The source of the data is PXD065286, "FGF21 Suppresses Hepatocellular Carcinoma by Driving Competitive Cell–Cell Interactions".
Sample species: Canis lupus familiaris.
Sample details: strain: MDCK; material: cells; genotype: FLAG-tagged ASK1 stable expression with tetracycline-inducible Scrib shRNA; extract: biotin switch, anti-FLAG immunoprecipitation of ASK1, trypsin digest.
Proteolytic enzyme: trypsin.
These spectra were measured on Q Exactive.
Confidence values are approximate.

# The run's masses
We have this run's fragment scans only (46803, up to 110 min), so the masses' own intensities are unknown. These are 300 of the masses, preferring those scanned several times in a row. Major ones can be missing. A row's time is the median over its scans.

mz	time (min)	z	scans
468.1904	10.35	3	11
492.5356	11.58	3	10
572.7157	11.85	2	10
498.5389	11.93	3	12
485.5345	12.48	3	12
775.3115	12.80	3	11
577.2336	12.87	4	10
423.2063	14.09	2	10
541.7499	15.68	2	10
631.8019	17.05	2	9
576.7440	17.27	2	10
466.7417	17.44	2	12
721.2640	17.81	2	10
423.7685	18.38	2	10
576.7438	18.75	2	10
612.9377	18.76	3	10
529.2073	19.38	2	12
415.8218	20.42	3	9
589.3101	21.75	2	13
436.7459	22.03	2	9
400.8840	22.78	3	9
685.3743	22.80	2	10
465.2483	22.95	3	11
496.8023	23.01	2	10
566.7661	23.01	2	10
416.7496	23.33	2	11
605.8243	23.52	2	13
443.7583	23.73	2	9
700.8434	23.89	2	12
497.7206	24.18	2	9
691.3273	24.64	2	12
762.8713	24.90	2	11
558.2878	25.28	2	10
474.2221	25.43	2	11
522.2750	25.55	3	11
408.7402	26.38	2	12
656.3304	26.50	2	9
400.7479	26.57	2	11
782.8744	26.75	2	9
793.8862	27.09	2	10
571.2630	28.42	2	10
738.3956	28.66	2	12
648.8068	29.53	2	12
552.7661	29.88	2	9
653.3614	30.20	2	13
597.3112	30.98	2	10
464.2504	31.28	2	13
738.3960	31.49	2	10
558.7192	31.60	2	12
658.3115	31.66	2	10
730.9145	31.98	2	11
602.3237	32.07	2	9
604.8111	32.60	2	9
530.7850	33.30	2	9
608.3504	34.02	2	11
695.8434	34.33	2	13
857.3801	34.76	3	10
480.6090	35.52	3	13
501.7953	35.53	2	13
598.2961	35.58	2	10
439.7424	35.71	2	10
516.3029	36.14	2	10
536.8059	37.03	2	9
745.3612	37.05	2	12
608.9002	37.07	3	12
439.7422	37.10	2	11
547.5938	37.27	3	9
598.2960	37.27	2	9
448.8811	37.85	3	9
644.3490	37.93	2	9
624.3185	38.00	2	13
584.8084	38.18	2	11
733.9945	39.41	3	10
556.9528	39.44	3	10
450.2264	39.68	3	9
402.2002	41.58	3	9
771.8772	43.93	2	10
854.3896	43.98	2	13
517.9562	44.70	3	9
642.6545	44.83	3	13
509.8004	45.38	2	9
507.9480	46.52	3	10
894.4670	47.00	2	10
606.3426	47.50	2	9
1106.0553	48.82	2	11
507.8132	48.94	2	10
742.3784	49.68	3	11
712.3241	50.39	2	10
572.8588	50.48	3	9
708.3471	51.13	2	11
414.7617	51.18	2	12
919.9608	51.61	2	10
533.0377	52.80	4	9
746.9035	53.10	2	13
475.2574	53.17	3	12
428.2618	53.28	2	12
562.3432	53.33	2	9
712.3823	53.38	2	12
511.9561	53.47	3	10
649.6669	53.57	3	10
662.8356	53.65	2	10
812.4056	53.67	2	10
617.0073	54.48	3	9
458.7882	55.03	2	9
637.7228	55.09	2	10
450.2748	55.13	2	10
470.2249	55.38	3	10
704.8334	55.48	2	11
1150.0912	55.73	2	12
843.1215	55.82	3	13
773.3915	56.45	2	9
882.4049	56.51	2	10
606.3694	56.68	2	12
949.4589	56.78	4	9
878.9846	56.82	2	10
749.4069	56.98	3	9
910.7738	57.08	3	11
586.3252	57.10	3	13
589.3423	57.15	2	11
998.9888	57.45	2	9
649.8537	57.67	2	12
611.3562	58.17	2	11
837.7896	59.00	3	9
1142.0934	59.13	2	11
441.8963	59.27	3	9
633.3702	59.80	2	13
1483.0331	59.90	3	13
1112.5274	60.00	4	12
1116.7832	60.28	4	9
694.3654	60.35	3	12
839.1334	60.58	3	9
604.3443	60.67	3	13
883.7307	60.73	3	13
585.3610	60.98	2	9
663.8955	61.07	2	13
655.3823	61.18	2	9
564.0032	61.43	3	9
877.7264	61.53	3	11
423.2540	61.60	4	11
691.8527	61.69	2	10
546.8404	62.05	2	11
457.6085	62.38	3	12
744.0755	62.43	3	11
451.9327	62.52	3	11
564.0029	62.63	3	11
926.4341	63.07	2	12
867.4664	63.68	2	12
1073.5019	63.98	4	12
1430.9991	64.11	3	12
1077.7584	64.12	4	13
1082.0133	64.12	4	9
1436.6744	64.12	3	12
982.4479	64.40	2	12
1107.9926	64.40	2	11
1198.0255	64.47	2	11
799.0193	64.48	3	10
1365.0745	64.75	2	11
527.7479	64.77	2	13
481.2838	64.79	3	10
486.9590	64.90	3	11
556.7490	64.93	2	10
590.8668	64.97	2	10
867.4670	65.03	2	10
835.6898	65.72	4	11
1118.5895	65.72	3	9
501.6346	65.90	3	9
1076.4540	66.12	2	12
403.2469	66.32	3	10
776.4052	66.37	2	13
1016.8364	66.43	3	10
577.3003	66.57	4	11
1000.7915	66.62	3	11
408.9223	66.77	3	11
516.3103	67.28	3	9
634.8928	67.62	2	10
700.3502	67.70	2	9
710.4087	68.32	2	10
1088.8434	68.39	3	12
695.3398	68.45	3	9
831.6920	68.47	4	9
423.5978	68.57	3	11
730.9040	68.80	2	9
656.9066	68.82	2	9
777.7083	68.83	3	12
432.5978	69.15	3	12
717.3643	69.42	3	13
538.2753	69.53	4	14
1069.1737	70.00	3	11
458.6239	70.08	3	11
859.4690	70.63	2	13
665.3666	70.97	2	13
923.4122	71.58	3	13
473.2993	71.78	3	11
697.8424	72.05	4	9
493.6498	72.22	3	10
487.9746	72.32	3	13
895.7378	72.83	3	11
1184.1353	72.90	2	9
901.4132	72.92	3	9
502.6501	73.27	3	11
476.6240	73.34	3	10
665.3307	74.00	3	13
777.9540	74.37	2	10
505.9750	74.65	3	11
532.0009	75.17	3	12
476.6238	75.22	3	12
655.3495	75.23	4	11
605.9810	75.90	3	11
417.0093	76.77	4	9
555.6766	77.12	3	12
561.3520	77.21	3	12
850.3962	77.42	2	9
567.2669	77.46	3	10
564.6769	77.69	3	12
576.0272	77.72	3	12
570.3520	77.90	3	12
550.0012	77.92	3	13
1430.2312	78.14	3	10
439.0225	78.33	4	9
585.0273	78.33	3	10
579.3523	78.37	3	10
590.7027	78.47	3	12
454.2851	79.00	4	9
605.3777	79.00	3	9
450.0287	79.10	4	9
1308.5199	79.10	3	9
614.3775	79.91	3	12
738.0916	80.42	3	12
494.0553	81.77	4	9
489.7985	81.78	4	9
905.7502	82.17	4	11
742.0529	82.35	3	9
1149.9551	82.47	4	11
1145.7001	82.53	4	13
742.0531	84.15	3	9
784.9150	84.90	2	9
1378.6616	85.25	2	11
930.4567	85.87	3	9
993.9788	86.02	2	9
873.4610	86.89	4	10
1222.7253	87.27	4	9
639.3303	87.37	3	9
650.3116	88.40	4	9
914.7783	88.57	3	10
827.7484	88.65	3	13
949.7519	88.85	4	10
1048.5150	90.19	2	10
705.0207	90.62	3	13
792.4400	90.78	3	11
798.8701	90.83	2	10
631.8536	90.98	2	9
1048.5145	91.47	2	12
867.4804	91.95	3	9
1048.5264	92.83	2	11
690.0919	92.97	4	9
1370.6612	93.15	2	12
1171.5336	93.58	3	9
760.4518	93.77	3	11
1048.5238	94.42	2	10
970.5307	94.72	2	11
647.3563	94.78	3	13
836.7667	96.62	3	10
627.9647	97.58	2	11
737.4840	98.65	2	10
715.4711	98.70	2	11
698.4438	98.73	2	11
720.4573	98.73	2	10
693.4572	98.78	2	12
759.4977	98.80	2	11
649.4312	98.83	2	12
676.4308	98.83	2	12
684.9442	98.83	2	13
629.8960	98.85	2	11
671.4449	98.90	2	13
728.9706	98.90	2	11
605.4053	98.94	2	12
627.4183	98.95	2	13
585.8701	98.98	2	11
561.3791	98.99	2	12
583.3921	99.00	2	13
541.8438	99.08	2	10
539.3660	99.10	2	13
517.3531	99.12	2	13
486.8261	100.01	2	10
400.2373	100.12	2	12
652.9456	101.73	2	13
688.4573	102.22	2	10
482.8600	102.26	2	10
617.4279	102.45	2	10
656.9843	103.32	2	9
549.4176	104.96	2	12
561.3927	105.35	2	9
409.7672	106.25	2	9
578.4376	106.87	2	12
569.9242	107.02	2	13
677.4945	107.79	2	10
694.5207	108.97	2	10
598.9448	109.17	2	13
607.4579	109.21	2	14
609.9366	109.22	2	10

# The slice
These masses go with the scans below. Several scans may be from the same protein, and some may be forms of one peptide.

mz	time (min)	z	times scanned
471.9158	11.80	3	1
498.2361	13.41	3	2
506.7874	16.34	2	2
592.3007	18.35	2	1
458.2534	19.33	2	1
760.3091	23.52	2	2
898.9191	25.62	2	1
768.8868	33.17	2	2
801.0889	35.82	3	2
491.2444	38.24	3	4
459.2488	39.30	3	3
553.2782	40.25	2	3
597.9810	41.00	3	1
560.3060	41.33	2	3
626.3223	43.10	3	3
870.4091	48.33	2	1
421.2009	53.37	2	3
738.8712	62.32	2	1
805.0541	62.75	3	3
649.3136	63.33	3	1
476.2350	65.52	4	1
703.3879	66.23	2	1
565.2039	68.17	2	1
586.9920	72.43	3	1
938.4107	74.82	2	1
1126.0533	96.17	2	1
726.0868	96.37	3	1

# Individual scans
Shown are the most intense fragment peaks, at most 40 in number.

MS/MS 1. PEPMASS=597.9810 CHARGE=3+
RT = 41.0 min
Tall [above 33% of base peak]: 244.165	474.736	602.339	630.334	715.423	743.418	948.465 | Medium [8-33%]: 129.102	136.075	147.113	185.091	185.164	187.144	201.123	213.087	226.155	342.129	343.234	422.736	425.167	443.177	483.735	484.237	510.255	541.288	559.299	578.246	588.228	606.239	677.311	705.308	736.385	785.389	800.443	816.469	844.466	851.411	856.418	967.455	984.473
Ion assignments:
147.113  y1 +K
244.165  y2 +P
559.299  y5 +LDS
630.334  y6 +A
743.418  y7 +L
541.288  y5-H2O
Likeliest peptide: AGGKMLTFDQLALDSPK
Confidence: highly likely, 90%
Other contenders: none
Protein: a variant or close relative of Large ribosomal subunit protein eL18 (RPL18, D0VWQ3)

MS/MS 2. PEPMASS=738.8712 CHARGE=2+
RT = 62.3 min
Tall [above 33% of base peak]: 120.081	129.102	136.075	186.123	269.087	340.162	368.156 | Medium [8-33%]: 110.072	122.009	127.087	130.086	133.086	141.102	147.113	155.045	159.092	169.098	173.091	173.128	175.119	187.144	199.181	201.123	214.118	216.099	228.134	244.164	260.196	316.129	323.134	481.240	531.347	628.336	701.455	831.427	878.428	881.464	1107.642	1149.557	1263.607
Ion assignments:
147.113  y1 +K
260.196  y2 +L
531.347  y5 +LAS
701.455  y7 +GI
1263.607  y12
214.118  b2 +NV
129.102  y1-H2O
130.086  y1-NH3
186.123  a2
Likeliest peptide: NVNSDMDGILASLK
Confidence: highly likely, 90%
Other contenders: none
Protein: Trifunctional enzyme subunit alpha, mitochondrial (HADHA, A0A8C0RD03)

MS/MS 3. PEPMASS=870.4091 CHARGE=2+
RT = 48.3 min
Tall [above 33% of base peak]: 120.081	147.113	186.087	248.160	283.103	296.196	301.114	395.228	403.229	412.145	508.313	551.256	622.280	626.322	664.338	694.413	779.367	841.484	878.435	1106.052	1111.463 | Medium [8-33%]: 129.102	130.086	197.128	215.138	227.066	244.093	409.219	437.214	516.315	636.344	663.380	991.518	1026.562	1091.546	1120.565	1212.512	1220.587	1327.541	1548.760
Ion assignments:
622.280  y5
1111.463  y10
1212.512  y11 +T
1327.541  y12 +D
215.138  b2 +LT
197.128  b2-H2O
296.196  b3-H2O
Likeliest peptide: LTVVDTPGYGDAINC[+45.9877]R
Confidence: highly likely, 90%
Other contenders: none
Protein: Septin-2 (LOC119868838, A0A8C0PL03)

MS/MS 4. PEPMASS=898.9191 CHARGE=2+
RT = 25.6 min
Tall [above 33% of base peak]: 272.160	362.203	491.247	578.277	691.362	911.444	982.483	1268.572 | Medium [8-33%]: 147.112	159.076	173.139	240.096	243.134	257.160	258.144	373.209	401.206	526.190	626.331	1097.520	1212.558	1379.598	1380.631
Ion assignments:
147.112  y1 +K
362.203  y3 +SQ
491.247  y4 +E
578.277  y5 +S
691.362  y6 +L
911.444  y8 +GY
982.483  y9 +A
1097.520  y10 +D
1268.572  y12 +GN
159.076  b2 +TG
272.160  b3 +I
401.206  b4 +E
257.160  y2-H2O
258.144  y2-NH3
1379.598  y13-NH3
373.209  a4
243.134  IE internal
Likeliest peptide: TGIEQGNDAGYLSESQK
Confidence: almost certain, 99%
Other contenders: none
Protein: Trifunctional enzyme subunit alpha, mitochondrial (HADHA, A0A8C0RD03)

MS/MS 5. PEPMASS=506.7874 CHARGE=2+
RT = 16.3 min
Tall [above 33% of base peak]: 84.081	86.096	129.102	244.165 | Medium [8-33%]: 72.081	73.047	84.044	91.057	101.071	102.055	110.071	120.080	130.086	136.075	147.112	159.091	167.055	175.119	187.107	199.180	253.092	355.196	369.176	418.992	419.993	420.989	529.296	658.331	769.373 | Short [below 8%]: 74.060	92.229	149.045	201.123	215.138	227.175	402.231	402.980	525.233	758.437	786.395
Ion assignments:
147.112  y1 +K
244.165  y2 +P
529.296  y5 +GVE
786.395  y7 +QE
227.175  b2 +IL
129.102  y1-H2O
130.086  y1-NH3
355.196  y3-H2O
769.373  y7-NH3
199.180  a2
72.081  imm(V)
84.044  imm(E-H2O)
84.081  imm(K-NH3)
86.096  imm(L/I)
101.071  imm(Q)
102.055  imm(E)
Likeliest peptide: ILQEGVEPK
Confidence: almost certain, 99%
Other contenders: none
Protein: Trifunctional enzyme subunit alpha, mitochondrial (HADHA, A0A8C0RD03)

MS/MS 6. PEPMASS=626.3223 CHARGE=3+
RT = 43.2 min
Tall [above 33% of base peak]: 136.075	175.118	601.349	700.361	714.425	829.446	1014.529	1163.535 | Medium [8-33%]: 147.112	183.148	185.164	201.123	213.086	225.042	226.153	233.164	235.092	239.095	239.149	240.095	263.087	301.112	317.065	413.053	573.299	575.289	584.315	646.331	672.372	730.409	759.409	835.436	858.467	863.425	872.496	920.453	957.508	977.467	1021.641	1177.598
Ion assignments:
175.118  y1 +R
714.425  y6
829.446  y7 +D
957.508  y9 +GA
1014.529  y10 +G
1177.598  y11 +Y
700.361  b6
863.425  b7 +Y
920.453  b8 +G
977.467  b9 +G
1163.535  b11 +AD
584.315  y5-NH3
239.149  b2-NH3
672.372  a6
301.112  GGAD internal
136.075  imm(Y)
Likeliest peptide: VRPC[+45.9877]VVYGGADIGQQIR
Confidence: highly likely, 90%
Other contenders: none
Protein: RNA helicase (DDX3X, A0A8I3PU36)

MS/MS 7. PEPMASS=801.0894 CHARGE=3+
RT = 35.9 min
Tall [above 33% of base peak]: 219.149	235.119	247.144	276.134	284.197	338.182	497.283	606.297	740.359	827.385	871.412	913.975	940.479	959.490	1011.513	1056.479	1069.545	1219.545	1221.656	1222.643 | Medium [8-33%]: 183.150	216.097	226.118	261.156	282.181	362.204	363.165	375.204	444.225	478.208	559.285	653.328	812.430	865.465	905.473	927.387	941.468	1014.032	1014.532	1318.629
Ion assignments:
261.156  y2 +NK
362.204  y3 +T
653.328  y5 +YQ
740.359  y6 +S
827.385  y7 +S
940.479  y8 +L
1011.513  y9 +A
1221.656  y11 +PL
913.975  y16(2+)
1014.032  y18(2+) +SL
247.144  b2 +VF
375.204  b3 +Q
905.473  y16-NH3(2+)
1069.545  y19-NH3(2+)
444.225  b4-H2O
219.149  a2
216.097  QS internal
235.119  PH internal
276.134  FQ internal
282.181  PLA internal
363.165  FQS internal
478.208  PHEN internal
606.297  PHENK internal
1014.532  y18(2+) 13C
Likeliest peptide: VFQSLPHENKPLALSSYQTNK
Confidence: almost certain, 99%
Other contenders: none
Protein: Cystatin B (CSTB, A0A8C0PP51)

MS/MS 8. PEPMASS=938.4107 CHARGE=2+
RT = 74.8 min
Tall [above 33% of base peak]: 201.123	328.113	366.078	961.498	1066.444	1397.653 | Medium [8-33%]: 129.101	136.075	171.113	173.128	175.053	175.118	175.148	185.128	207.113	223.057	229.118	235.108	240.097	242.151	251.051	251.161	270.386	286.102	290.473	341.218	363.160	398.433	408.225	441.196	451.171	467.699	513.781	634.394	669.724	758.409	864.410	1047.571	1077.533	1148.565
Ion assignments:
408.225  y3 +NFK
634.394  y5 +LL
961.498  y8 +PDD
1397.653  y12
251.051  b2 +TC[+45.9877]
366.078  b3 +D
129.101  y1-H2O
223.057  a2
328.113  DPD internal
341.218  LLN internal
441.196  PDDL internal
Likeliest peptide: TC[+45.9877]DISFSDPDDLLNFK
Confidence: highly likely, 90%
Other contenders: none
Protein: NEDD8-conjugating enzyme UBC12 (UBE2M, A0A8C0RW57)

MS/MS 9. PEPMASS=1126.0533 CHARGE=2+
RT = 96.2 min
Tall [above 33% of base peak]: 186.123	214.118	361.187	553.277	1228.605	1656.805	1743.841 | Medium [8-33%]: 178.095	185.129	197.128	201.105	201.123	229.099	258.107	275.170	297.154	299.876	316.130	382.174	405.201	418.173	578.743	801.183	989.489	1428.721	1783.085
Ion assignments:
275.170  y3 +GAK
553.277  y5 +FM
1228.605  y12
1428.721  y14 +SI
1656.805  y16 +PM
1743.841  y17 +S
214.118  b2 +NV
361.187  b3 +F
201.123  y2-NH3
186.123  a2
185.129  AL internal
201.105  PM-CO internal
229.099  PM internal
316.130  SPM internal
382.174  FFS internal
Likeliest peptide: NVFFSPMSISSALSMVFMGAK
Confidence: highly likely, 90%
Other contenders: none
Protein: Serpin B6 (SERPINB6, A0A8C0T7M8)

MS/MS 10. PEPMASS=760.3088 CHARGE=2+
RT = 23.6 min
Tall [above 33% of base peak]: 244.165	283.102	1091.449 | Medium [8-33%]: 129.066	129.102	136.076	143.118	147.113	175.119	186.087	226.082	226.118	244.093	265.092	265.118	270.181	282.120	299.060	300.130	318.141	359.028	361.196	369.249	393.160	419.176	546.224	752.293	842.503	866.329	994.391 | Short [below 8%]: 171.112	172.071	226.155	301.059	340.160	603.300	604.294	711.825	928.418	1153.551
Ion assignments:
175.119  y1 +R
361.196  y2 +W
603.300  y5 +GGQ
752.293  y6 +C[+45.9877]
866.329  y7 +N
994.391  y8 +Q
1091.449  y9 +P
546.224  y9(2+)
244.093  b2 +EN
226.082  b2-H2O
283.102  b3-H2O
172.071  NG internal
186.087  GQ internal
226.118  QP internal
300.130  NGQ internal
340.160  PQN internal
Likeliest peptide: ENGQPQNC[+45.9877]GGQWR
Confidence: highly likely, 90%
Other contenders: none
Protein: Filaggrin-2 (FLG2, Q5D862, Homo sapiens), a common contaminant

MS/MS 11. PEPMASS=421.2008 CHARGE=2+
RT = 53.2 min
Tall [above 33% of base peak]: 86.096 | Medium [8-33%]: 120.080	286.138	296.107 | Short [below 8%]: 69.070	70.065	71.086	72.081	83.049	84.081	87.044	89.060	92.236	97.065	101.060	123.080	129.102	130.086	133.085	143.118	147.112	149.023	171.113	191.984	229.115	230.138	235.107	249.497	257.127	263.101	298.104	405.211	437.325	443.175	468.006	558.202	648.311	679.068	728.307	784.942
Ion assignments:
147.112  y1 +K
296.107  y2 +C[+45.9877]
443.175  y3 +F
558.202  y4 +D
728.307  y6 +GL
171.113  b2 +IG
129.102  y1-H2O
130.086  y1-NH3
143.118  a2
229.115  LD internal
235.107  DF-CO internal
263.101  DF internal
286.138  GLD internal
84.081  imm(K-NH3)
86.096  imm(L/I)
120.080  imm(F)
Likeliest peptide: IGLDFC[+45.9877]K
Confidence: highly likely, 90%
Other contenders: none
Protein: RNA helicase (DDX3X, A0A8I3PU36)

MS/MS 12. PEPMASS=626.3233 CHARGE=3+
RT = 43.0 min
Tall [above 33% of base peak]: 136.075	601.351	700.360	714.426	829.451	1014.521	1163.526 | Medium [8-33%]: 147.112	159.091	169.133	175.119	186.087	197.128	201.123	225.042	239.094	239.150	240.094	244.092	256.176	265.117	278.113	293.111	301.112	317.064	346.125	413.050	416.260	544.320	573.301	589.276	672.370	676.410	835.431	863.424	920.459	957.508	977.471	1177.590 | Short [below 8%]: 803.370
Same precursor as scan 6 and at about the same time. The peaks in common include scan 6's b9, b11, y1, y6, y7, y9, y10 and y11.
Ion assignments:
175.119  y1 +R
416.260  y3 +QI
544.320  y4 +Q
601.351  y5 +G
714.426  y6 +I
829.451  y7 +D
957.508  y9 +GA
1014.521  y10 +G
1177.590  y11 +Y
256.176  b2 +VR
700.360  b6
863.424  b7 +Y
920.459  b8 +G
977.471  b9 +G
1163.526  b11 +AD
239.150  b2-NH3
672.370  a6
835.431  a7
186.087  GQ internal
244.092  GAD internal
278.113  YGG internal
301.112  GGAD internal
346.125  PC[+45.9877]V internal
136.075  imm(Y)
Likeliest peptide: VRPC[+45.9877]VVYGGADIGQQIR
Confidence: highly likely, 90%
Other contenders: none
Protein: RNA helicase (DDX3X, A0A8I3PU36)

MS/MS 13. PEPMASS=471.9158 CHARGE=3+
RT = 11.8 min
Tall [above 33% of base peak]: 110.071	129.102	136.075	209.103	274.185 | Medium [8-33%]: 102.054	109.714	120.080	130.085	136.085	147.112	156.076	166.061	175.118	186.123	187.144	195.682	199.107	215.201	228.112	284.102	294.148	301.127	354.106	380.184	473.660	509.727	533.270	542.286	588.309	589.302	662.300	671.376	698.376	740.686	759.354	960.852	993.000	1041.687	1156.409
Ion assignments:
175.118  y1 +R
533.270  y4 +TEQ
662.300  y5 +E
759.354  y6 +P
380.184  y6(2+)
542.286  b5
199.107  b4-NH3(2+)
102.054  imm(E)
Likeliest peptide: KPTSQIPETEQR
Confidence: highly likely, 90%
Other contenders: none
Protein: MYB binding protein 1a (MYBBP1A, A0A8C0RN57)

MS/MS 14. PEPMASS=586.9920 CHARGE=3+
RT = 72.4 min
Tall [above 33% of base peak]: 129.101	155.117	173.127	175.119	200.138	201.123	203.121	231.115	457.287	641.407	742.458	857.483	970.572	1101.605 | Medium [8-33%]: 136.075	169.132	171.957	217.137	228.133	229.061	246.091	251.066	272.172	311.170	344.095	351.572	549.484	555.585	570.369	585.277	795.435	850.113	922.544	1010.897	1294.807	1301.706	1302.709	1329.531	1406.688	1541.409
Ion assignments:
175.119  y1 +R
272.172  y2 +P
457.287  y4 +GK
570.369  y5 +L
641.407  y6 +A
742.458  y7 +T
857.483  y8 +D
970.572  y9 +L
1101.605  y10 +M
231.115  b2 +VM
203.121  a2
173.127  TV-CO internal
200.138  NL-CO internal
201.123  TV internal
228.133  NL internal
246.091  MN internal
Likeliest peptide: VMNLTVMLDTALGKPR
Confidence: almost certain, 99%
Other contenders: none
Protein: NudC domain-containing protein 1 (A0A8C0S184)

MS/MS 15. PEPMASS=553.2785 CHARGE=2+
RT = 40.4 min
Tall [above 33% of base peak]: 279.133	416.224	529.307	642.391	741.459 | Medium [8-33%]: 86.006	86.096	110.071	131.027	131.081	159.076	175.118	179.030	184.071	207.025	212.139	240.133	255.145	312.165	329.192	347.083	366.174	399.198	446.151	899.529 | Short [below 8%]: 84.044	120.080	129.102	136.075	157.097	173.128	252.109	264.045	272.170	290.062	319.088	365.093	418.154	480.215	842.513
Ion assignments:
175.118  y1 +R
272.170  y2 +P
329.192  y3 +G
416.224  y4 +S
529.307  y5 +L
642.391  y6 +L
741.459  y7 +V
842.513  y8 +T
899.529  y9 +G
207.025  b2 +GC[+45.9877]
264.045  b3 +G
365.093  b4 +T
255.145  y2-NH3
312.165  y3-NH3
399.198  y4-NH3
347.083  b4-H2O
446.151  b5-H2O
179.030  a2
131.081  GT-CO internal
159.076  GT internal
86.096  imm(L/I)
Likeliest peptide: GC[+45.9877]GTVLLSGPR
Confidence: highly likely, 90%
Other contenders: none
Protein: Large ribosomal subunit protein eL18 (RPL18, D0VWQ3)

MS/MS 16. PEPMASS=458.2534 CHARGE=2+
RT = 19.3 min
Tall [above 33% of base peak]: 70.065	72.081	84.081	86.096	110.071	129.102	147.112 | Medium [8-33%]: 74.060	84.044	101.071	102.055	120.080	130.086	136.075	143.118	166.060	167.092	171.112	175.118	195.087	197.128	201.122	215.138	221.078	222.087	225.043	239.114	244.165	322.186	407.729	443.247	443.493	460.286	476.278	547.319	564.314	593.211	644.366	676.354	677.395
Ion assignments:
147.112  y1 +K
564.314  y5
677.395  y6 +I
407.729  y7(2+) +H
239.114  b2 +TH
129.102  y1-H2O
130.086  y1-NH3
74.060  a1
72.081  imm(V)
84.081  imm(K-NH3)
86.096  imm(L/I)
110.071  imm(H)
120.080  imm(F)
Likeliest peptide: THINFGVK
Confidence: highly likely, 90%
Other contenders: none
Protein: Trifunctional enzyme subunit alpha, mitochondrial (HADHA, A0A8C0RD03)

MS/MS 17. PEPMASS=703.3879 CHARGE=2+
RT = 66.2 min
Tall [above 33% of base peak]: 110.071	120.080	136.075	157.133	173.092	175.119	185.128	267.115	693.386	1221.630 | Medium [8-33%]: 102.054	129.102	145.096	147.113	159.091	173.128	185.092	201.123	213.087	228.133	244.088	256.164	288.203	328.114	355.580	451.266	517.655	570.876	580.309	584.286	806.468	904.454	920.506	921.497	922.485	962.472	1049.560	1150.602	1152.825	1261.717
Ion assignments:
175.119  y1 +R
288.203  y2 +L
451.266  y3 +Y
580.309  y4 +E
693.386  y5 +L
806.468  y6 +L
920.506  y7 +N
1049.560  y8 +E
1150.602  y9 +T
1221.630  y10 +A
185.128  b2 +LA
256.164  b3 +A
157.133  a2
145.096  AT-CO internal
173.092  AT internal
228.133  NL internal
102.054  imm(E)
136.075  imm(Y)
Likeliest peptide: LAATENLLEYLR
Confidence: almost certain, 99%
Other contenders: none
Protein: MYB binding protein 1a (MYBBP1A, A0A8C0RN57)

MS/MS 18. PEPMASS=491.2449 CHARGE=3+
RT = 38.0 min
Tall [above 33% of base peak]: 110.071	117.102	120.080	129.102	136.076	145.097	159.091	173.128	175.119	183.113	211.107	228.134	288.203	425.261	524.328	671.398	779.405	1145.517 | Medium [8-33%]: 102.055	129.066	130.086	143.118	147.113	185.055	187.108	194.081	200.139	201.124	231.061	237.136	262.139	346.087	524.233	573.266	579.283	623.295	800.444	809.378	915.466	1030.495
Ion assignments:
175.119  y1 +R
288.203  y2 +L
425.261  y3 +H
524.328  y4 +V
671.398  y5 +F
800.444  y6 +E
915.466  y7 +D
1030.495  y8 +D
1145.517  y9 +D
573.266  y9(2+)
228.134  b2 +VQ
211.107  b2-NH3
200.139  a2
231.061  DD internal
237.136  VH internal
346.087  DDD internal
102.055  imm(E)
110.071  imm(H)
120.080  imm(F)
Likeliest peptide: VQVDDDEFVHLR
Confidence: almost certain, 99%
Other contenders: none
Protein: Cystatin B (CSTB, A0A8C0PP51)

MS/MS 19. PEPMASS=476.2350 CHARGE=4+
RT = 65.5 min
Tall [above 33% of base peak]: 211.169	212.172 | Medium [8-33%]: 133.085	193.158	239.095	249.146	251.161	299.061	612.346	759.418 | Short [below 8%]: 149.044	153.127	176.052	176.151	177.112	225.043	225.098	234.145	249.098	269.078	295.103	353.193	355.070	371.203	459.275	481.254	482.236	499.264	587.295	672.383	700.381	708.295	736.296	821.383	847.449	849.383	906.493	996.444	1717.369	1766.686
Ion assignments:
234.145  y2 +SK
371.203  y3 +H
499.264  y4 +Q
612.346  y5 +I
759.418  y6 +F
906.493  y7 +F
736.296  b6
996.444  b8 +FL
353.193  y3-H2O
481.254  y4-H2O
482.236  y4-NH3
269.078  a2
708.295  a6
Likeliest peptide: FC[+45.9877]ADRPFLFFIQHSK
Confidence: highly likely, 90%
Other contenders: none
Protein: Serpin B6 (SERPINB6, A0A8C0T7M8)

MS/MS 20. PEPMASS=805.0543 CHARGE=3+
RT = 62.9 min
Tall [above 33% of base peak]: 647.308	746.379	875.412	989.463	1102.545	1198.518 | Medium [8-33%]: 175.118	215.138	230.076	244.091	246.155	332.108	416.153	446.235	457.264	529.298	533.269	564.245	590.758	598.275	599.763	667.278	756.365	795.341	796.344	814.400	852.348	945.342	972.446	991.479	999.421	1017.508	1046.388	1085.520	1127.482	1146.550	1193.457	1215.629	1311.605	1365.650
Ion assignments:
175.118  y1 +R
246.155  y2 +A
446.235  y4 +AE
533.269  y5 +S
647.308  y6 +N
746.379  y7 +V
875.412  y8 +E
989.463  y9 +N
1102.545  y10 +L
1215.629  y11 +L
667.278  b8
795.341  b9 +Q
852.348  b10 +G
999.421  b11 +F
1127.482  b12 +Q
564.245  b12(2+)
1198.518  b13 +A
599.763  b13(2+)
1311.605  b14 +L
1085.520  y10-NH3
590.758  b13-H2O(2+)
230.076  GGD internal
244.091  NE internal
Likeliest peptide: SGGGGDVHQGFQALLNEVNSAEAR
Confidence: almost certain, 99%
Other contenders: none
Protein: Serpin B6 (SERPINB6, A0A8C0T7M8)

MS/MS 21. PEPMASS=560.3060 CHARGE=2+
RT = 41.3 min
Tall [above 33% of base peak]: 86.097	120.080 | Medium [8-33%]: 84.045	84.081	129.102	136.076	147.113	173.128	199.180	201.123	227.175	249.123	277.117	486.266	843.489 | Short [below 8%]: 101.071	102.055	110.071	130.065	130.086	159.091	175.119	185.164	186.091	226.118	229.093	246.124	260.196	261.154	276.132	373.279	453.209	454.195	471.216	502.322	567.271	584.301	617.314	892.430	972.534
Ion assignments:
147.113  y1 +K
260.196  y2 +L
373.279  y3 +L
502.322  y4 +E
843.489  y8
972.534  y9 +E
277.117  b2 +FE
129.102  y1-H2O
130.086  y1-NH3
249.123  a2
199.180  LL-CO internal
227.175  LL internal
229.093  GGN internal
84.045  imm(E-H2O)
84.081  imm(K-NH3)
86.097  imm(L/I)
102.055  imm(E)
120.080  imm(F)
Likeliest peptide: FEGGNIELLK
Confidence: almost certain, 99%
Other contenders: none
Protein: Trifunctional enzyme subunit alpha, mitochondrial (HADHA, A0A8C0RD03)

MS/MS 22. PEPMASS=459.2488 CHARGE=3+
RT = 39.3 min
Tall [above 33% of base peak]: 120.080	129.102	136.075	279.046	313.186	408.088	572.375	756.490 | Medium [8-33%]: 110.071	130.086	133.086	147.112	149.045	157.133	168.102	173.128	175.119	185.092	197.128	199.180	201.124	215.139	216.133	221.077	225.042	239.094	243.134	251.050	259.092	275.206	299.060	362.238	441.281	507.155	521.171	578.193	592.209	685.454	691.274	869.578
Ion assignments:
147.112  y1 +K
275.206  y2 +K
362.238  y3 +S
572.375  y5 +IP
685.454  y6 +I
756.490  y7 +A
869.578  y8 +I
507.155  b4
691.274  b6 +IA
129.102  y1-H2O
130.086  y1-NH3
441.281  y4-H2O
221.077  a2
313.186  PSK internal
408.088  C[+45.9877]EE internal
521.171  C[+45.9877]EEI internal
Likeliest peptide: VC[+45.9877]EEIAIIPSKK
Confidence: highly likely, 90%
Other contenders: none
Protein: Small ribosomal subunit protein eS17 (RPS17, P63273)

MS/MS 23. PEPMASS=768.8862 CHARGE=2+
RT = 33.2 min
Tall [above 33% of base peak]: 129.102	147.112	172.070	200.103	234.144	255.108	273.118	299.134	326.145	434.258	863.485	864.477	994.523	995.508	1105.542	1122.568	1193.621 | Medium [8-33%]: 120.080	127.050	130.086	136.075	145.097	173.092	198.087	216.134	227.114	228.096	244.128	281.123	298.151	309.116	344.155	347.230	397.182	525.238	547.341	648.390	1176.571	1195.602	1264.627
Ion assignments:
147.112  y1 +K
234.144  y2 +S
347.230  y3 +L
434.258  y4 +S
547.341  y5 +L
648.390  y6 +T
863.485  y8 +SQ
994.523  y9 +M
1122.568  y10 +Q
1193.621  y11 +A
172.070  b2 +GN
273.118  b3 +T
344.155  b4 +A
129.102  y1-H2O
130.086  y1-NH3
216.134  y2-H2O
1105.542  y10-NH3
1176.571  y11-NH3
255.108  b3-H2O
326.145  b4-H2O
397.182  b5-H2O
525.238  b6-H2O
145.097  TA-CO internal
173.092  TA internal
200.103  AQ internal
244.128  TAA internal
Likeliest peptide: GNTAAQMSQTLSLSK
Confidence: almost certain, 99%
Other contenders: none
Protein: Serpin B6 (SERPINB6, A0A8C0T7M8)

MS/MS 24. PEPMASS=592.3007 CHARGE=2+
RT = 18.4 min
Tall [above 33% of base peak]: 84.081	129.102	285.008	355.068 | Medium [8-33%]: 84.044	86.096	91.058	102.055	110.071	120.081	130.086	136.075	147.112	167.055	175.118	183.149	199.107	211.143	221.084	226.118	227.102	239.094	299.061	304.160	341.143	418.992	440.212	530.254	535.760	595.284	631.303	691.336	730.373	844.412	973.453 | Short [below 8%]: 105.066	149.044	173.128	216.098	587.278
Ion assignments:
175.118  y1 +R
304.160  y2 +E
530.254  y4 +PE
631.303  y5 +T
973.453  y8 +DNL
211.143  b2 +PI
440.212  b4 +DN
183.149  a2
84.044  imm(E-H2O)
86.096  imm(L/I)
102.055  imm(E)
Likeliest peptide: PIDNLTPEER
Confidence: almost certain, 99%
Other contenders: none
Protein: RNA-binding protein 39 (RBM39, A0A8C0YTU9)

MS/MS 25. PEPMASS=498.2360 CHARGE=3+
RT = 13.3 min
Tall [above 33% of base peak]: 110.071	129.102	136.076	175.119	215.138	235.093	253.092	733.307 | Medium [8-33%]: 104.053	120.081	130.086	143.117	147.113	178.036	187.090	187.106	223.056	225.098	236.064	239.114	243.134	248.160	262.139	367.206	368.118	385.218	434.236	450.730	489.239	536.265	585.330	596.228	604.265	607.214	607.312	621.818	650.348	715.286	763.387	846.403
Ion assignments:
147.113  y1 +K
248.160  y2 +T
385.218  y3 +H
585.330  y5 +SI
846.403  y7 +NM[+15.9949]
243.134  b2 +LE
129.102  y1-H2O
130.086  y1-NH3
367.206  y3-H2O
215.138  a2
104.053  imm(M)
110.071  imm(H)
Likeliest peptide: LESGMQNM[+15.9949]SIHTK selected as M+1
Confidence: highly likely, 90%
Other contenders: none
Protein: Keratin, type II cytoskeletal 8 (KRT8, A0A8C0TLW9) (or a close relative)

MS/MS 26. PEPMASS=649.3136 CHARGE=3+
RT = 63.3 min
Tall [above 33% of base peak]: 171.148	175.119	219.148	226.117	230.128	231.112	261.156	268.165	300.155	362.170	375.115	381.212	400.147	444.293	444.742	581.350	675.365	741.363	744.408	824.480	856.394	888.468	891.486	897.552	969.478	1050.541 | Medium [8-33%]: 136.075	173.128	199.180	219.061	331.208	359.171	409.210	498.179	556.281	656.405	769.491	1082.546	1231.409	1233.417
Ion assignments:
261.156  y2 +NK
741.363  y7
856.394  y8 +D
969.478  y9 +I
1082.546  y10 +L
359.171  b3-H2O
Likeliest peptide: QFTPC[+45.9877]QLLIDHANSANK
Confidence: highly likely, 90%
Other contenders: none
Protein: Trifunctional enzyme subunit alpha, mitochondrial (HADHA, A0A8C0RD03)

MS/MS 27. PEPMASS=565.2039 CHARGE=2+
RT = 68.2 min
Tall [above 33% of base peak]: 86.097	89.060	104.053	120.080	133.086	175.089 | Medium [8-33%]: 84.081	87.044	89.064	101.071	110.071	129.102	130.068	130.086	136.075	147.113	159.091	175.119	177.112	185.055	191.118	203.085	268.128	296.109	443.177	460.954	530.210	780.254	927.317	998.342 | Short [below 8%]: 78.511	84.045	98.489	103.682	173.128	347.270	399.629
Ion assignments:
147.113  y1 +K
296.109  y2 +C[+45.9877]
443.177  y3 +F
530.210  y4 +S
780.254  y6 +TC[+45.9877]
927.317  y7 +F
203.085  b2 +MA
129.102  y1-H2O
130.086  y1-NH3
175.089  a2
84.081  imm(K-NH3)
104.053  imm(M)
120.080  imm(F)
Likeliest peptide: MAFTC[+45.9877]SFC[+45.9877]K
Confidence: highly likely, 90%
Other contenders: none
Protein: DBIRD complex subunit ZNF326 (ZNF326, A0A8C0MM28)

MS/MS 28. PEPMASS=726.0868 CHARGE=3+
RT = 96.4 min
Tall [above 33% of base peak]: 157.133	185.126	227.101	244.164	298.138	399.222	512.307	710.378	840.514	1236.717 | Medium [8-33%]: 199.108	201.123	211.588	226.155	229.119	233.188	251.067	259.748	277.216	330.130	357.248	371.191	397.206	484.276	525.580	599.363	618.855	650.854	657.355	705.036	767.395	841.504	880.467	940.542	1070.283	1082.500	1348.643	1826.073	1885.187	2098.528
Ion assignments:
244.164  y2 +PK
357.248  y3 +L
840.514  y7
1236.717  y11
618.855  y11(2+)
185.126  b2 +AL
399.222  b4 +VD
512.307  b5 +I
940.542  b9
226.155  y2-H2O
157.133  a2
298.138  PEA internal
371.191  LQE internal
397.206  VPEA internal
484.276  LQEI internal
Likeliest peptide: ALVDILSEVPEAVLQEILPK
Confidence: highly likely, 90%
Other contenders: none
Protein: MYB binding protein 1a (MYBBP1A, A0A8C0RN57)

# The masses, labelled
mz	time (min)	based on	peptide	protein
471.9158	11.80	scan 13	KPTSQIPETEQR	MYBBP1A
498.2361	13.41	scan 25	LESGMQNM[+15.9949]SIHTK selected as M+1	KRT8 (or a close relative)
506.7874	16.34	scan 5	ILQEGVEPK	HADHA
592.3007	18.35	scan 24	PIDNLTPEER	RBM39
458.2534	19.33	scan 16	THINFGVK	HADHA
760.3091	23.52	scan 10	ENGQPQNC[+45.9877]GGQWR	FLG2 of Homo sapiens, a contaminant
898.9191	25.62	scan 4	TGIEQGNDAGYLSESQK	HADHA
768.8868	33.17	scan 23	GNTAAQMSQTLSLSK	SERPINB6
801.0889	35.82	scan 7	VFQSLPHENKPLALSSYQTNK	CSTB
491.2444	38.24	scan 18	VQVDDDEFVHLR	CSTB
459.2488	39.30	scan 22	VC[+45.9877]EEIAIIPSKK	RPS17
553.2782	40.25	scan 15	GC[+45.9877]GTVLLSGPR	RPL18
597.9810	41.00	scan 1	AGGKMLTFDQLALDSPK	a variant or close relative of RPL18
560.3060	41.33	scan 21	FEGGNIELLK	HADHA
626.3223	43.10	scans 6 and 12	VRPC[+45.9877]VVYGGADIGQQIR	DDX3X
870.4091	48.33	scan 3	LTVVDTPGYGDAINC[+45.9877]R	Septin-2 (A0A8C0PL03)
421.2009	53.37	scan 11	IGLDFC[+45.9877]K	DDX3X
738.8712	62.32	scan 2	NVNSDMDGILASLK	HADHA
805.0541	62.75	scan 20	SGGGGDVHQGFQALLNEVNSAEAR	SERPINB6
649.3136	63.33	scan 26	QFTPC[+45.9877]QLLIDHANSANK	HADHA
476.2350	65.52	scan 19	FC[+45.9877]ADRPFLFFIQHSK	SERPINB6
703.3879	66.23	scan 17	LAATENLLEYLR	MYBBP1A
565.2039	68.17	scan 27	MAFTC[+45.9877]SFC[+45.9877]K	ZNF326
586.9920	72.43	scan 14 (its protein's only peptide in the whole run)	VMNLTVMLDTALGKPR	NudC domain-containing protein 1 (A0A8C0S184) (rests on one peptide)
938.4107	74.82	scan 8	TC[+45.9877]DISFSDPDDLLNFK	UBE2M
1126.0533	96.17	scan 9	NVFFSPMSISSALSMVFMGAK	SERPINB6
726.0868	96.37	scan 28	ALVDILSEVPEAVLQEILPK	MYBBP1A

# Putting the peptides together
- Scans 1 and 15: 2 peptides of Large ribosomal subunit protein eL18 (RPL18, D0VWQ3) or of its close relatives.
- Scans 2, 4, 5, 16, 21 and 26: 6 peptides of Trifunctional enzyme subunit alpha, mitochondrial (HADHA, A0A8C0RD03). These scans cover residues 39-46, 310-326, 561-569, 611-620, 647-660 and 743-759 of its 762 residues.
- Scans 6, 11 and 12: 2 peptides of RNA helicase (DDX3X, A0A8I3PU36). These scans cover residues 295-311 and 336-342 of its 673 residues.
- Scans 7 and 18: 2 peptides of Cystatin B (CSTB, A0A8C0PP51). These scans cover residues 57-89 of its 98 residues.
- Scans 9, 19, 20 and 23: 4 peptides of Serpin B6 (SERPINB6, A0A8C0T7M8). These scans cover residues 46-105 and 370-384 of its 397 residues.
- Scans 13, 17 and 28: 3 peptides of MYB binding protein 1a (MYBBP1A, A0A8C0RN57). These scans cover residues 54-65, 183-202 and 492-503 of its 1346 residues.